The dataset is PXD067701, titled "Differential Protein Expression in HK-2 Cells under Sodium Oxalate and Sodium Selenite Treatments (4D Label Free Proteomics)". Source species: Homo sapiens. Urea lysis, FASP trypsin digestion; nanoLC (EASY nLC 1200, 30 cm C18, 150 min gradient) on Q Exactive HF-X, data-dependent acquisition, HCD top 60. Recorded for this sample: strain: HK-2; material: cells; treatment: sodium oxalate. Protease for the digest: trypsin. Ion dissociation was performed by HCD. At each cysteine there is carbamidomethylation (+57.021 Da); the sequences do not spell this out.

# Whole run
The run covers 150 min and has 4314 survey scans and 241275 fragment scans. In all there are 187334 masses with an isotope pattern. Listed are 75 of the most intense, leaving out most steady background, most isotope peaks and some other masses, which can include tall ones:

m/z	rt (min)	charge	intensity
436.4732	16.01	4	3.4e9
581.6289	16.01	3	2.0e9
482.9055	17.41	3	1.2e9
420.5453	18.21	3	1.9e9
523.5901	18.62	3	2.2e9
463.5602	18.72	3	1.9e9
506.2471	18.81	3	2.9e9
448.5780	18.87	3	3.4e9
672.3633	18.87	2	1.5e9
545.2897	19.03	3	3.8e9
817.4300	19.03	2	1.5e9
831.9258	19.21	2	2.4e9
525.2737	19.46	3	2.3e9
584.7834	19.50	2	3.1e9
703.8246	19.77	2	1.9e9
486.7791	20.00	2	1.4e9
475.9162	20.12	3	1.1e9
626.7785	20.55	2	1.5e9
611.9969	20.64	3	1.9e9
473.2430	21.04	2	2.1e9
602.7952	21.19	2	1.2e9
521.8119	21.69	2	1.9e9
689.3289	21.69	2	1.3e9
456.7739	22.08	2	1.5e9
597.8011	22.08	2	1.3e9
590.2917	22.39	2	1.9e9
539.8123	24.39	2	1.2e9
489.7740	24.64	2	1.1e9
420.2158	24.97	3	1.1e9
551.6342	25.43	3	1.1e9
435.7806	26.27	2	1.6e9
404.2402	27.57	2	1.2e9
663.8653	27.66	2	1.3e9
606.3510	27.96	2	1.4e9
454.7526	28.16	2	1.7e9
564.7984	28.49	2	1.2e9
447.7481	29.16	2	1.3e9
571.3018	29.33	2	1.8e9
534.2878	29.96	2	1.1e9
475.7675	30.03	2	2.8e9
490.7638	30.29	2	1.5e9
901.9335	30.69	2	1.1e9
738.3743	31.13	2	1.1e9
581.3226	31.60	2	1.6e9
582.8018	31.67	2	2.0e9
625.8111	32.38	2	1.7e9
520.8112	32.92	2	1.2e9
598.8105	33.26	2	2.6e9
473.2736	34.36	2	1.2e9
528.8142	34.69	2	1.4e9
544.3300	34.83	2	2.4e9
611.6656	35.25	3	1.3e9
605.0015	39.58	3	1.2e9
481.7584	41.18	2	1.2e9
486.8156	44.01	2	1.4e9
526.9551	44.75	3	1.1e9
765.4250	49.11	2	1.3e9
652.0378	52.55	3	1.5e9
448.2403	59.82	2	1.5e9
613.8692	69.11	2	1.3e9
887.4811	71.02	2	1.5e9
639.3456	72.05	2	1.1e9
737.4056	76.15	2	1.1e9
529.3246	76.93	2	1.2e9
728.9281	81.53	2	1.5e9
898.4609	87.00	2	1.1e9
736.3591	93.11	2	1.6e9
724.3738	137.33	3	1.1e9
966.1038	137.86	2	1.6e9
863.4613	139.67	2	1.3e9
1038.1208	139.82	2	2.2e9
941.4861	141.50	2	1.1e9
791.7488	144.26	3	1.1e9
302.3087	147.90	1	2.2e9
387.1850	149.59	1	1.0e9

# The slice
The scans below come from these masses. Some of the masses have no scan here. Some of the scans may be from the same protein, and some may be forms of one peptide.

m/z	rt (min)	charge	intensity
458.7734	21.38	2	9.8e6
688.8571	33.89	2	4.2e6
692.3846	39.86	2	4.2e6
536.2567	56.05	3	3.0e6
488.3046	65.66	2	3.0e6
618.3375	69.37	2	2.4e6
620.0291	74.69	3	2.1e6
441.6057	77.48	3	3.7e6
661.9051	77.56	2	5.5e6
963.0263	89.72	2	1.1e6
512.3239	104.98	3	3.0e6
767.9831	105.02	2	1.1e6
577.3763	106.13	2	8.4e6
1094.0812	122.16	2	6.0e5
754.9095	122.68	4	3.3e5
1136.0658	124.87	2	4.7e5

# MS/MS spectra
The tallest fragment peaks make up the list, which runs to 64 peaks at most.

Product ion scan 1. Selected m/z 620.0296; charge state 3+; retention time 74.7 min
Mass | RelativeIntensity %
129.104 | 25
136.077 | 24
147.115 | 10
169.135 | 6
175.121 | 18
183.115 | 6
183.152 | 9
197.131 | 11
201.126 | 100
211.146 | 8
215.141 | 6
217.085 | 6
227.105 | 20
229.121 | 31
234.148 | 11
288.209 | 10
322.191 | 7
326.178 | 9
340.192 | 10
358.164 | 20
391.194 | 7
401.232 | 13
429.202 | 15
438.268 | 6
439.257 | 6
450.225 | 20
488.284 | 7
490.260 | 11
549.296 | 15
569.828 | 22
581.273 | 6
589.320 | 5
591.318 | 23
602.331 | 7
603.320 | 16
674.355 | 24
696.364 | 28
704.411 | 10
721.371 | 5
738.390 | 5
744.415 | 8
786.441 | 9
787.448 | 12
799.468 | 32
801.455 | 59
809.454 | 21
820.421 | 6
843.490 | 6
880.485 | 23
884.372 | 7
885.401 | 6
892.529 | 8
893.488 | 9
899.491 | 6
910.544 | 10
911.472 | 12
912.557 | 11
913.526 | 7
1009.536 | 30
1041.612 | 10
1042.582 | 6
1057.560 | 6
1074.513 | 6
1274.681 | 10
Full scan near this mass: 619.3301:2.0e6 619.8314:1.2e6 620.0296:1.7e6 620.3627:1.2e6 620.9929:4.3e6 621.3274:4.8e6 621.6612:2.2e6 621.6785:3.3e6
First choice: AGLTLKPQTFPLTVTDR (0.99)
From: BOS complex subunit NOMO2 (NOMO2, Q5JPE7) (or a close relative)
Fragment annotation: 175.121 = y1 | 391.194 = y3 | 401.232 = y7++ | 589.320 = y10++ | 591.318 = y5 | 801.455 = y7 | 892.529 = b9-H2O | 910.544 = b9 | 1274.681 = y11

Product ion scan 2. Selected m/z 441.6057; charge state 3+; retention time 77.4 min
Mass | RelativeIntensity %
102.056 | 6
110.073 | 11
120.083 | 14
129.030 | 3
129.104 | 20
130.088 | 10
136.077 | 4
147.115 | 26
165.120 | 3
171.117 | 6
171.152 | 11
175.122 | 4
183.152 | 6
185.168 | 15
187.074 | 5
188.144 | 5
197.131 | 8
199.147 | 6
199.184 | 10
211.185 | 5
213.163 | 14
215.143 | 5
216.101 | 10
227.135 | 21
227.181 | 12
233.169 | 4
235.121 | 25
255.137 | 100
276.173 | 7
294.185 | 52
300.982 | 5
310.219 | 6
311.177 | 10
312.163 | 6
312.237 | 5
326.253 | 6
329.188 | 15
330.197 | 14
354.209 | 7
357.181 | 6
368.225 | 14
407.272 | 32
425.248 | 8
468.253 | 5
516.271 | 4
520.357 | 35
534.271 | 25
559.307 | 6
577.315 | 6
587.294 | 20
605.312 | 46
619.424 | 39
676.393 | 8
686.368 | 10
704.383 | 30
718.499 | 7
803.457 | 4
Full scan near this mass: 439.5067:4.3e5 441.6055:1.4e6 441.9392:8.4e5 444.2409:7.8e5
First choice: HPLEGAVVIIFK (0.99)
From: CD166 antigen (ALCAM, Q13740)
Fragment annotation: 102.056 = E immonium | 110.073 = H immonium | 120.083 = F immonium | 129.104 = y1-H2O | 130.088 = y1-NH3 | 147.115 = y1 | 171.117 = int AV | 171.152 = int VV-CO | 185.168 = int VI-CO | 187.074 = int EG | 199.147 = int VV | 199.184 = int II-CO | 213.163 = int VI | 227.181 = int II | 235.121 = b2 | 276.173 = y2-H2O | 294.185 = y2 | 310.219 = y5++ | 330.197 = b3-H2O | 357.181 = int EGAV | 407.272 = y3 | 468.253 = int PLEGA | 516.271 = b5-H2O | 520.357 = y4 | 534.271 = b5 | 577.315 = a6 | 587.294 = b6-H2O | 605.312 = b6 | 619.424 = y5 | 676.393 = a7 | 686.368 = b7-H2O | 704.383 = b7 | 718.499 = y6 | 803.457 = b8

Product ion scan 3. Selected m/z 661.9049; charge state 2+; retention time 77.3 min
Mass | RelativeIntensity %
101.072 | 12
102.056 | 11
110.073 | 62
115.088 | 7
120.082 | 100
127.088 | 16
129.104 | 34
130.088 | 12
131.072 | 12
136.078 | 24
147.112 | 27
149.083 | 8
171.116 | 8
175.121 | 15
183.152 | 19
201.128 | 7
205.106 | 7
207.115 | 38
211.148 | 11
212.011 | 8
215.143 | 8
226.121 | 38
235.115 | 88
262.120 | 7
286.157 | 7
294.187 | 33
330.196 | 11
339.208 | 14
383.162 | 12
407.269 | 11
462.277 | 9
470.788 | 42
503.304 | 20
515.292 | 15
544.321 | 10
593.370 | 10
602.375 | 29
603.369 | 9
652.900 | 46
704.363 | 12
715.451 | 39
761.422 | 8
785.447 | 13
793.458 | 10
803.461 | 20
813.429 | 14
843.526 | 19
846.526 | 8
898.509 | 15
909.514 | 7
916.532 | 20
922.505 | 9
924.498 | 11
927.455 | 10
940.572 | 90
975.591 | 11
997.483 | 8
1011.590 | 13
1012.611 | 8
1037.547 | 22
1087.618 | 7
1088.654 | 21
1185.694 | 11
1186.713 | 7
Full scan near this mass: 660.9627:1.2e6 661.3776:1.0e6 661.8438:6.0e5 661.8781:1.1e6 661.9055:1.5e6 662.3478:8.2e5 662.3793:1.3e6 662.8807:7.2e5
Same neutral mass as scan 2, at another charge and at about the same time. Recurring here: scan 2's b2, y1, y2 and y3.
First choice: HPLEGAVVIIFK (0.99)
From: CD166 antigen (ALCAM, Q13740)
Fragment annotation: 102.056 = E immonium | 110.073 = H immonium | 120.082 = F immonium | 129.104 = y1-H2O | 130.088 = y1-NH3 | 147.112 = y1 | 235.115 = b2 | 294.187 = y2 | 330.196 = b3-H2O | 407.269 = y3 | 593.370 = y11++ | 652.900 = prec-H2O++ | 704.363 = b7 | 898.509 = b9-H2O | 916.532 = b9 | 975.591 = y9 | 1011.590 = b10-H2O | 1088.654 = y10

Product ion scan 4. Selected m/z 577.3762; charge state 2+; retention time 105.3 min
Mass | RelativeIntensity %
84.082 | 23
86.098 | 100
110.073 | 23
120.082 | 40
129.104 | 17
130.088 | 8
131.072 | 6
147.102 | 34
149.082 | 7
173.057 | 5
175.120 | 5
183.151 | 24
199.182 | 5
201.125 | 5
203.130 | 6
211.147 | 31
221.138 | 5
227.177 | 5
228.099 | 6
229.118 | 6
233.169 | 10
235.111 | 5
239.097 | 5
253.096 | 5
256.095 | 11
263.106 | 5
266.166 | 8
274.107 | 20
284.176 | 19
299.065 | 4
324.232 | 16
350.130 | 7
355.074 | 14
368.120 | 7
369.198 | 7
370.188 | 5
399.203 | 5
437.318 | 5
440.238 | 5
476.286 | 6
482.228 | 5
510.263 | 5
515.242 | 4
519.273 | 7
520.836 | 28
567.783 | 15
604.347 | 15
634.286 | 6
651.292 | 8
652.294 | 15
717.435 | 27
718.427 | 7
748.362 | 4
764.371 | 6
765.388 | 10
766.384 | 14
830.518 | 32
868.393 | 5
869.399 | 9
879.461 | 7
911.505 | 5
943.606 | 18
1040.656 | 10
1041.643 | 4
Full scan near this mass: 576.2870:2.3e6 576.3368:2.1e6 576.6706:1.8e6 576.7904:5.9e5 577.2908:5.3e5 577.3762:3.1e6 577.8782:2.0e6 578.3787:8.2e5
First choice: IPLLLQLTSR (0.99)
From: BOS complex subunit NOMO2 (NOMO2, Q5JPE7) (or a close relative)
Fragment annotation: 86.098 = L/I immonium | 175.120 = y1 | 183.151 = a2 | 211.147 = b2 | 324.232 = b3 | 437.318 = b4 | 476.286 = y4 | 520.836 = y9++ | 604.347 = y5 | 717.435 = y6 | 830.518 = y7 | 943.606 = y8 | 1040.656 = y9

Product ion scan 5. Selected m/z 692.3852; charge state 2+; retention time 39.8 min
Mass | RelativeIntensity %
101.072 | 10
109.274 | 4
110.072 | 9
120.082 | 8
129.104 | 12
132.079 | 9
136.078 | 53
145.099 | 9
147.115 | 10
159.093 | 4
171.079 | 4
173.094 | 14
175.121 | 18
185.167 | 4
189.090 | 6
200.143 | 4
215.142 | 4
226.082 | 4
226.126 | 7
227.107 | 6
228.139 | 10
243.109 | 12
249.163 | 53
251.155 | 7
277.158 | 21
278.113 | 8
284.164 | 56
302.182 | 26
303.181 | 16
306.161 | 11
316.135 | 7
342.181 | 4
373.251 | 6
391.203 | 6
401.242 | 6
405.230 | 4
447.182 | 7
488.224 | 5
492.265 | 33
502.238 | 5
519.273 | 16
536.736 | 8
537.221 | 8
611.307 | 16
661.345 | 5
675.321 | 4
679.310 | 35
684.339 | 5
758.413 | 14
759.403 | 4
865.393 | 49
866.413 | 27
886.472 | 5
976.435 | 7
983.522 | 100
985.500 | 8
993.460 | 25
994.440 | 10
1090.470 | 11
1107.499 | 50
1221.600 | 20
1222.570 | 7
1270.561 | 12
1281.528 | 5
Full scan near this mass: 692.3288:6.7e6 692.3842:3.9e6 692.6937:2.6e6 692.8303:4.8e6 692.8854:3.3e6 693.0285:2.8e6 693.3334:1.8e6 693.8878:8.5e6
First choice: STLVPQGGPVLCR (0.80); alternatively none of these (0.20)
From: Metastasis-associated protein MTA2 (MTA2, O94776), if the peptide is right
Fragment annotation: 101.072 = Q immonium | 171.079 = b2-H2O | 175.121 = y1 | 189.090 = b2 | 284.164 = b3-H2O | 373.251 = a4 | 401.242 = b4 | 492.265 = y9++ | 758.413 = y7 | 886.472 = y8 | 983.522 = y9

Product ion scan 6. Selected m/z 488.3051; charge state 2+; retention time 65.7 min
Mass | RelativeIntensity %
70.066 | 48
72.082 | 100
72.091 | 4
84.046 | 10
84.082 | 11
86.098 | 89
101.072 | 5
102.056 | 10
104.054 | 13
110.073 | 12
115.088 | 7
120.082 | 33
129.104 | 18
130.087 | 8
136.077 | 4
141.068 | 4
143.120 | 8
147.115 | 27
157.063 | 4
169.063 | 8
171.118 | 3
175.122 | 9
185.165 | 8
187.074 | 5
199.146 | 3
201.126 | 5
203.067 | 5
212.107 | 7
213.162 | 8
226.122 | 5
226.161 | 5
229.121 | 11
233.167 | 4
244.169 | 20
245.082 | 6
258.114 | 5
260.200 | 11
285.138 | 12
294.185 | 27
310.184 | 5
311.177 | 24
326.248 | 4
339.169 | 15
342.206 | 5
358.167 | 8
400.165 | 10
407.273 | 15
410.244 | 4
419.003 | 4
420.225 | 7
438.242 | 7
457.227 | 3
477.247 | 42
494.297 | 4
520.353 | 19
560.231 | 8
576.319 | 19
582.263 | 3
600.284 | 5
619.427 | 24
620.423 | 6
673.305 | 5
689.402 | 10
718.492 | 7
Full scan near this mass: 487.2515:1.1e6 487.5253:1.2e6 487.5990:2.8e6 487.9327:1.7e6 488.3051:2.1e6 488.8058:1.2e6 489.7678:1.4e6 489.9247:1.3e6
Relative to scan 3, this peptide measures about 347.20 Da lighter. Recurring here: scan 3's y1, y2 and y3.
First choice: EGAVVIIFK (0.99)
From: CD166 antigen (ALCAM, Q13740)
Fragment annotation: 72.082 = V immonium | 84.046 = E-H2O immonium | 84.082 = K-NH3 immonium | 86.098 = L/I immonium | 102.056 = a1 | 120.082 = F immonium | 129.104 = y1-H2O | 130.087 = y1-NH3 | 147.115 = y1 | 169.063 = b2-H2O | 187.074 = b2 | 199.146 = int VV | 213.162 = int VI | 258.114 = b3 | 294.185 = y2 | 326.248 = int VII | 339.169 = b4-H2O | 407.273 = y3 | 438.242 = b5-H2O | 520.353 = y4 | 619.427 = y5 | 718.492 = y6

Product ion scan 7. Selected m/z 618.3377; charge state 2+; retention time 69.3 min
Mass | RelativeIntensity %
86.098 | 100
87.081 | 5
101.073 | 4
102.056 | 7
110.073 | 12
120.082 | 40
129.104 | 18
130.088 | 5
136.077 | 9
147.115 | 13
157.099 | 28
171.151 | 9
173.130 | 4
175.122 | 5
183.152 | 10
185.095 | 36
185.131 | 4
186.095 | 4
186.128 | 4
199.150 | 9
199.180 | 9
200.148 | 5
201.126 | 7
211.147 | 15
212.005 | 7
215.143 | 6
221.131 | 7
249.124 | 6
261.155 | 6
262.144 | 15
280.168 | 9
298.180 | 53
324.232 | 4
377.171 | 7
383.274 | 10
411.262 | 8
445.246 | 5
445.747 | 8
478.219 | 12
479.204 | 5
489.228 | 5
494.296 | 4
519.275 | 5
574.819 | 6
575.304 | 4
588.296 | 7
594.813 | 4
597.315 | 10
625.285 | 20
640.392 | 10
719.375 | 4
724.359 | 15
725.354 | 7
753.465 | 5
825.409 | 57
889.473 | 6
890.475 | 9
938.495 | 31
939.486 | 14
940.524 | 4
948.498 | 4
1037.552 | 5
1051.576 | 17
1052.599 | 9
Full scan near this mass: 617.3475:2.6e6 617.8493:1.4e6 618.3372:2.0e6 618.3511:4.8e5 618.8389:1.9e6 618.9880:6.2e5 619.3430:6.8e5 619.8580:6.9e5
First choice: SPLITVFTDDK (0.99)
From: BOS complex subunit NOMO2 (NOMO2, Q5JPE7) (or a close relative)
Fragment annotation: 86.098 = L/I immonium | 120.082 = F immonium | 129.104 = y1-H2O | 130.088 = y1-NH3 | 147.115 = y1 | 157.099 = a2 | 173.130 = int TV-CO | 183.152 = int PL-CO | 185.095 = b2 | 201.126 = int TV | 211.147 = int PL | 215.143 = int IT | 221.131 = int FT-CO | 249.124 = int FT | 262.144 = y2 | 280.168 = b3-H2O | 298.180 = b3 | 324.232 = int PLI | 377.171 = y3 | 411.262 = b4 | 478.219 = y4 | 494.296 = b5-H2O | 574.819 = y10++ | 625.285 = y5 | 724.359 = y6 | 825.409 = y7 | 938.495 = y8 | 1051.576 = y9

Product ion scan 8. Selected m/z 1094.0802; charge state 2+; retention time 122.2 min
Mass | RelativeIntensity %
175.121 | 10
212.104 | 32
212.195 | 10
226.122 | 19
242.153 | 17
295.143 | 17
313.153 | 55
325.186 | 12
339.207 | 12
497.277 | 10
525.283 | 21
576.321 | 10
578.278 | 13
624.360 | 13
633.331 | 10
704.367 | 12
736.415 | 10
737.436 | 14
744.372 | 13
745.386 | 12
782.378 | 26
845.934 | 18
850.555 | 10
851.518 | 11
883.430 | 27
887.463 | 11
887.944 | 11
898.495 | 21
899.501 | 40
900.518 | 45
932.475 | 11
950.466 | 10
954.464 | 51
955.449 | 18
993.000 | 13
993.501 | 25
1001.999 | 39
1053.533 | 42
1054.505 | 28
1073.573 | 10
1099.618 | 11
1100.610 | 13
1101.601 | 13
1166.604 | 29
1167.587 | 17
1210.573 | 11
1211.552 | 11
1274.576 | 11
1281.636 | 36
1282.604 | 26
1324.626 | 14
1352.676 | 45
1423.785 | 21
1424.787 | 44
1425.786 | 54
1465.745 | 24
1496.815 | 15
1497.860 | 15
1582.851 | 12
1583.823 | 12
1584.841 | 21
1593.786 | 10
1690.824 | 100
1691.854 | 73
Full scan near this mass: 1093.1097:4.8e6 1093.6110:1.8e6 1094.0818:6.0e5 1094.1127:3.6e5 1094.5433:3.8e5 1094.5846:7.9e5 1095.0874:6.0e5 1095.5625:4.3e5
First choice: IAPNTPQLADIVATGFSVCGR (0.99)
From: BOS complex subunit NOMO2 (NOMO2, Q5JPE7)
Fragment annotation: 175.121 = y1 | 295.143 = int PNT-H2O | 313.153 = int PNT | 339.207 = int PQL | 497.277 = b5 | 576.321 = b6-H2O | 578.278 = y5 | 704.367 = b7-H2O | 782.378 = y7 | 845.934 = y16++ | 883.430 = y8 | 887.463 = y17-H2O++ | 887.944 = y17-NH3++ | 954.464 = y9 | 993.000 = y19-H2O++ | 993.501 = y19-NH3++ | 1001.999 = y19++ | 1053.533 = y10 | 1166.604 = y11 | 1281.636 = y12 | 1352.676 = y13 | 1465.745 = y14 | 1593.786 = y15

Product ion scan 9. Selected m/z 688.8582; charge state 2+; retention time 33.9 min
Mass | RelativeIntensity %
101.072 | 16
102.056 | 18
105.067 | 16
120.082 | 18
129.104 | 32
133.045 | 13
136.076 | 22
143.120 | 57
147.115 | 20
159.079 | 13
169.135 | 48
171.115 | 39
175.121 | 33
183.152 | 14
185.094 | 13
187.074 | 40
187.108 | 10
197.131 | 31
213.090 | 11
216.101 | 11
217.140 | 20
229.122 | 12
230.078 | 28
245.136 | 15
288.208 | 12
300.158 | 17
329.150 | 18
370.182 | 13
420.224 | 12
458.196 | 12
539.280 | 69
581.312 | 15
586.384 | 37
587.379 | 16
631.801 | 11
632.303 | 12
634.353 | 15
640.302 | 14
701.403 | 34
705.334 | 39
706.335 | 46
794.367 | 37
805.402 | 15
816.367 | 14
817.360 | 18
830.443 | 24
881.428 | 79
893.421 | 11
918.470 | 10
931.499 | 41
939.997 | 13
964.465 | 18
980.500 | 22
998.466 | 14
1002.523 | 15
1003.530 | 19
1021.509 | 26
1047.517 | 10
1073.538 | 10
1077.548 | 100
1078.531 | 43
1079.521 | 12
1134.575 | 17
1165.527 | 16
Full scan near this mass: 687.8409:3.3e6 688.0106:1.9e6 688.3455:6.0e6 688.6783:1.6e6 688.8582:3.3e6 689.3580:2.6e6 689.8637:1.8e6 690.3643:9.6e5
First choice: DALPVSCTISASR (0.99)
From: CD166 antigen (ALCAM, Q13740)
Fragment annotation: 133.045 = C(cam) immonium | 159.079 = a2 | 175.121 = y1 | 187.074 = b2 | 300.158 = b3 | 420.224 = y4 | 539.280 = y10++ | 634.353 = y6 | 881.428 = y8 | 980.500 = y9 | 1077.548 = y10

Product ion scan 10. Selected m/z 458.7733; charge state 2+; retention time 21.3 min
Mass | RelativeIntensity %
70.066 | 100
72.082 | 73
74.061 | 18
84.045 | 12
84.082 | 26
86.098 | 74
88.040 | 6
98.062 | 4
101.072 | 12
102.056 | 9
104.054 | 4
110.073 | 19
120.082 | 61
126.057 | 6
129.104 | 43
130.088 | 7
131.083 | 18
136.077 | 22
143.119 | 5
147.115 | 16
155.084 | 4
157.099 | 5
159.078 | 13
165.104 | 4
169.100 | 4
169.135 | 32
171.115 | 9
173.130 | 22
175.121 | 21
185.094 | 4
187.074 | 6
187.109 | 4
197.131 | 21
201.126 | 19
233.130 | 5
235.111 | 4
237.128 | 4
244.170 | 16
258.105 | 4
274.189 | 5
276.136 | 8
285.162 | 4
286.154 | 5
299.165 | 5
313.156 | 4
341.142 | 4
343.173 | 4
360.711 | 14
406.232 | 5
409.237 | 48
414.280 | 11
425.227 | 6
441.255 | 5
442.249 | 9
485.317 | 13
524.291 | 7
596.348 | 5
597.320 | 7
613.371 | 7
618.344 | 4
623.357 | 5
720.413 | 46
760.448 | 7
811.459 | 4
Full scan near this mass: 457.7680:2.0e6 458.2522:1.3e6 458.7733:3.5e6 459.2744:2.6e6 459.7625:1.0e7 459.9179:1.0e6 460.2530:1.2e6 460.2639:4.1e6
First choice: VPPVVYSR (0.98)
From: Cytosolic acyl coenzyme A thioester hydrolase (ACOT7, O00154)
Fragment annotation: 70.066 = P immonium | 72.082 = V immonium | 136.077 = Y immonium | 169.135 = a2 | 175.121 = y1 | 197.131 = b2 | 360.711 = y6++ | 409.237 = y7++ | 524.291 = y4 | 623.357 = y5 | 720.413 = y6

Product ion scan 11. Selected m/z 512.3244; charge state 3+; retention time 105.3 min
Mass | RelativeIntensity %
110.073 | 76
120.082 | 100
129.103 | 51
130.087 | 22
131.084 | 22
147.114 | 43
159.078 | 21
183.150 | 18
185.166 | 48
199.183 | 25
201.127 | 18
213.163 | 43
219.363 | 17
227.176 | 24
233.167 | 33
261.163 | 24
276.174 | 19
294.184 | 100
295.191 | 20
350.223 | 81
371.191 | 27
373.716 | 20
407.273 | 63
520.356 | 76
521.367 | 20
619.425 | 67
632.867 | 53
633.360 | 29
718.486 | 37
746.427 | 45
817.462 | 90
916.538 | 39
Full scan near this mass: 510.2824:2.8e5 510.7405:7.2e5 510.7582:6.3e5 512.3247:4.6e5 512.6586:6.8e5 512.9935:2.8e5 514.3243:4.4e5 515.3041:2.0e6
Relative to scan 2, this peptide measures about 212.16 Da heavier. Recurring here: that scan's y1, y2, y3, y4, y5 and y6. Shifted by that mass: that scan's b5 to 746.427 (b7 here), b6 to 817.462 (b8 here), b7 to 916.538 (b9 here).
First choice: VLHPLEGAVVIIFK (0.99)
From: CD166 antigen (ALCAM, Q13740)
Fragment annotation: 110.073 = H immonium | 120.082 = F immonium | 129.103 = y1-H2O | 130.087 = y1-NH3 | 147.114 = y1 | 185.166 = a2 | 199.183 = int II-CO | 213.163 = b2 | 227.176 = int II | 233.167 = int IF-CO | 261.163 = int IF | 276.174 = y2-H2O | 294.184 = y2 | 350.223 = b3 | 373.716 = b7++ | 407.273 = y3 | 520.356 = y4 | 619.425 = y5 | 718.486 = y6 | 746.427 = b7 | 817.462 = b8 | 916.538 = b9

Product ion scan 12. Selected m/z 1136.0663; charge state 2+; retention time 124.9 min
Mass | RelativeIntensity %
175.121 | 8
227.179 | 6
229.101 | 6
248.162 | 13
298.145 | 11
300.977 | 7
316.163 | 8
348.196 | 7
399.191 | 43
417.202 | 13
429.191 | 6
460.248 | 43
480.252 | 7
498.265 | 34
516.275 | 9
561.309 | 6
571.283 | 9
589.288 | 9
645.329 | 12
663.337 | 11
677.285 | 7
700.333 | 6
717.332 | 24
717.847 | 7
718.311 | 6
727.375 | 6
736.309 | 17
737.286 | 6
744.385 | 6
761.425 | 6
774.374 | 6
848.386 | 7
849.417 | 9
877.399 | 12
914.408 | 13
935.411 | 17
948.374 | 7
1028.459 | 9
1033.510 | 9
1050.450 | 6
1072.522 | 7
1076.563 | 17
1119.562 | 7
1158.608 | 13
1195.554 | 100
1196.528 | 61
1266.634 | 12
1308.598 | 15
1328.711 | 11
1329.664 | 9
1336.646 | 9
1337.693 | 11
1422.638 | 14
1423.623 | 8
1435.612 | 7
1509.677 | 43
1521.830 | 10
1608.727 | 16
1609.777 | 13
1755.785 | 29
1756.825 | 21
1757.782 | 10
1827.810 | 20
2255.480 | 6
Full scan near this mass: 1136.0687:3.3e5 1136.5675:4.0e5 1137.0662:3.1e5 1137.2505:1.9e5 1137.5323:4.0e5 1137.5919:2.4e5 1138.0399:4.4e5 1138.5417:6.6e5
First choice: DSITVFVSNLPYSMQEPDTK (0.99)
From: Spliceosome associated factor 3, U4/U6 recycling protein (SART3, Q15020)
Fragment annotation: 248.162 = y2 | 298.145 = b3-H2O | 348.196 = int TVF | 399.191 = b4-H2O | 417.202 = b4 | 460.248 = y4 | 498.265 = b5-H2O | 516.275 = b5 | 571.283 = y5-H2O | 589.288 = y5 | 645.329 = b6-H2O | 663.337 = b6 | 717.332 = y6 | 744.385 = b7-H2O | 848.386 = y7 | 935.411 = y8 | 1076.563 = b10 | 1195.554 = y10 | 1308.598 = y11 | 1422.638 = y12 | 1509.677 = y13 | 1608.727 = y14

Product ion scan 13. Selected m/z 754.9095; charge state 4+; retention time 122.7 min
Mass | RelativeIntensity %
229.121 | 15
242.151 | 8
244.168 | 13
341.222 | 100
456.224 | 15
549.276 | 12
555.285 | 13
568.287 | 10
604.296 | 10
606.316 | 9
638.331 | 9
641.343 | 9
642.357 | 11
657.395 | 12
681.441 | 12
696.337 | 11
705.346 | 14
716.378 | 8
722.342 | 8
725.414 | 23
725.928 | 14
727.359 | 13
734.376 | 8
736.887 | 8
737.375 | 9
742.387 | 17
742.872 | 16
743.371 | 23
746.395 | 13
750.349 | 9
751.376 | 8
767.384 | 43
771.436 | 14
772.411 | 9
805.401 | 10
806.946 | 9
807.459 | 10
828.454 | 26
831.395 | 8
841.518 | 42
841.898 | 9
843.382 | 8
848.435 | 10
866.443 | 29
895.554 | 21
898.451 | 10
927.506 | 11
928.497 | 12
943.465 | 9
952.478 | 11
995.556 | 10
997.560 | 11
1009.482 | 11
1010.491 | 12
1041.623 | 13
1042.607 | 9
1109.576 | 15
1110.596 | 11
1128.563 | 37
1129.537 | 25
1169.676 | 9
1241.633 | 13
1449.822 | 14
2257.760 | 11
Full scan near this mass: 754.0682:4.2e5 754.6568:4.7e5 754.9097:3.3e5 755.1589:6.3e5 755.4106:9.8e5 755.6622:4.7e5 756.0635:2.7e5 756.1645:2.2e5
First choice: TIHSEQAVFDIYYPTEQVTIQVLPPK (0.90)
From: CD166 antigen (ALCAM, Q13740)
Fragment annotation: 244.168 = y2 | 341.222 = y3 | 555.285 = int PTEQV | 568.287 = b5 | 681.441 = y6 | 696.337 = b6 | 725.414 = y13++ | 750.349 = b7-NH3 | 767.384 = b7 | 806.946 = y14++ | 848.435 = b8-H2O | 866.443 = b8 | 895.554 = y8 | 1128.563 = b10 | 1241.633 = b11 | 1449.822 = y13

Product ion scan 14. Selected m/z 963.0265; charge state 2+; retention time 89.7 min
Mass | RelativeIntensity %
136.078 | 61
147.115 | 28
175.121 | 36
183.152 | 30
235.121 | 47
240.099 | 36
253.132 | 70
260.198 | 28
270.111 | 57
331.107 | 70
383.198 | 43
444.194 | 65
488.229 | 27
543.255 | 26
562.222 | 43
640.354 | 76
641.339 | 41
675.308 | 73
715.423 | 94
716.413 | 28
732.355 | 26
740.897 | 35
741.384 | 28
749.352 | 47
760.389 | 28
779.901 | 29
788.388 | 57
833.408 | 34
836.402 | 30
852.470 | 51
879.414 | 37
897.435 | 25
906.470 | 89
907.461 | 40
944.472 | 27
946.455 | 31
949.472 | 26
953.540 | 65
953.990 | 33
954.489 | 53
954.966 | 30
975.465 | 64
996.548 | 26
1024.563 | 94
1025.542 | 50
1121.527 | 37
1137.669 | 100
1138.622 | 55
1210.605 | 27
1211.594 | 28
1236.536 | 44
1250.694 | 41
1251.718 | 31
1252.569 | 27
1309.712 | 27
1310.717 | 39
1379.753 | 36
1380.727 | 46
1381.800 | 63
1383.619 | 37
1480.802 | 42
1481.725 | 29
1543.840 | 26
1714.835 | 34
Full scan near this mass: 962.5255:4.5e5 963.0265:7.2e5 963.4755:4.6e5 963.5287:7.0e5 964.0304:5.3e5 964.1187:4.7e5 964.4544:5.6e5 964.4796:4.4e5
First choice: LPGDYEILATHPTWALK (0.99)
From: BOS complex subunit NOMO2 (NOMO2, Q5JPE7) (or a close relative)
Fragment annotation: 136.078 = Y immonium | 147.115 = y1 | 183.152 = a2 | 260.198 = y2 | 270.111 = int PGD | 383.198 = b4 | 675.308 = b6 | 715.423 = y6 | 760.389 = a7 | 788.388 = b7 | 833.408 = b15++ | 852.470 = y7 | 906.470 = y16++ | 953.540 = y8 | 953.990 = prec-H2O++ | 954.489 = prec-NH3++ | 1024.563 = y9 | 1137.669 = y10 | 1210.605 = b11 | 1379.753 = y12

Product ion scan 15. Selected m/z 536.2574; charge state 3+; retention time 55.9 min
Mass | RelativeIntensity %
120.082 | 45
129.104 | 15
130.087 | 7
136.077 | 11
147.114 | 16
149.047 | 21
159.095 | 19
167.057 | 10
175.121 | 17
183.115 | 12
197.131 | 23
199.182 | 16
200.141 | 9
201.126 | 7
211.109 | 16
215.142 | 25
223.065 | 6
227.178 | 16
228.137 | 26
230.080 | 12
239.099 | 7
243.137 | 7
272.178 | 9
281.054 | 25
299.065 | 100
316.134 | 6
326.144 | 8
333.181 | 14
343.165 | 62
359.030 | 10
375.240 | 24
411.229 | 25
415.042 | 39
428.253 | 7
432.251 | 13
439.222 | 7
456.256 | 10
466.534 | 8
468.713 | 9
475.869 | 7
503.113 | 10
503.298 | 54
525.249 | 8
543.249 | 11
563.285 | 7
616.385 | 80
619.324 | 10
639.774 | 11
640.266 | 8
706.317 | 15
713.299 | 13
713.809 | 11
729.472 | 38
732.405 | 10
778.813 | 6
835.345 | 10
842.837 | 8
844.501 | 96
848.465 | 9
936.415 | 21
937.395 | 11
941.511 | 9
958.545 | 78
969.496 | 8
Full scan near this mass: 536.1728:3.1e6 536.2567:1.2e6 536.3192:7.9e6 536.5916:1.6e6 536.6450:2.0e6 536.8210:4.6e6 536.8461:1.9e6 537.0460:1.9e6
First choice: EIEWITEYACHR (0.85); alternatively none of these (0.15)
From: Cation-independent mannose-6-phosphate receptor (IGF2R, P11717)
Fragment annotation: 136.077 = Y immonium | 159.095 = W immonium | 175.121 = y1 | 215.142 = a2 | 243.137 = b2 | 468.713 = y7++ | 525.249 = y8++ | 543.249 = y4 | 706.317 = y5 | 835.345 = y6 | 936.415 = y7

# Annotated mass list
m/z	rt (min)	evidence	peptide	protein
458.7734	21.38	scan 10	VPPVVYSR	ACOT7
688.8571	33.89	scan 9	DALPVSCTISASR	ALCAM
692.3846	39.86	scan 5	STLVPQGGPVLCR (uncertain)	MTA2, if the peptide is right
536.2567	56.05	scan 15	EIEWITEYACHR	IGF2R
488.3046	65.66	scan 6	EGAVVIIFK	ALCAM
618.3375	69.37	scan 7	SPLITVFTDDK	NOMO2 (or a close relative)
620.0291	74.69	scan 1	AGLTLKPQTFPLTVTDR	NOMO2 (or a close relative)
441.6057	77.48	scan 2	HPLEGAVVIIFK	ALCAM
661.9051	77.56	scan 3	HPLEGAVVIIFK	ALCAM
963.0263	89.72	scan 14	LPGDYEILATHPTWALK	NOMO2 (or a close relative)
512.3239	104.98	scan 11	VLHPLEGAVVIIFK	ALCAM
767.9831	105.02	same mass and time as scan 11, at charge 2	VLHPLEGAVVIIFK	ALCAM
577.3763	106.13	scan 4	IPLLLQLTSR	NOMO2 (or a close relative)
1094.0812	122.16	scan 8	IAPNTPQLADIVATGFSVCGR	NOMO2
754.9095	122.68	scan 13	TIHSEQAVFDIYYPTEQVTIQVLPPK	ALCAM
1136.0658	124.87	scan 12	DSITVFVSNLPYSMQEPDTK	SART3

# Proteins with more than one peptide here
- Scans 1, 4, 7, 8 and 14: 5 peptides of BOS complex subunit NOMO2 (NOMO2, Q5JPE7). These scans cover residues 177-193, 393-413, 475-491, 825-835 and 1181-1190 of its 1267 residues. 4 of the peptides could also come from a close relative.
- Scans 2, 3, 6, 9, 11 and 13: 5 peptides of CD166 antigen (ALCAM, Q13740). These scans cover residues 176-189, 232-257 and 348-360 of its 583 residues.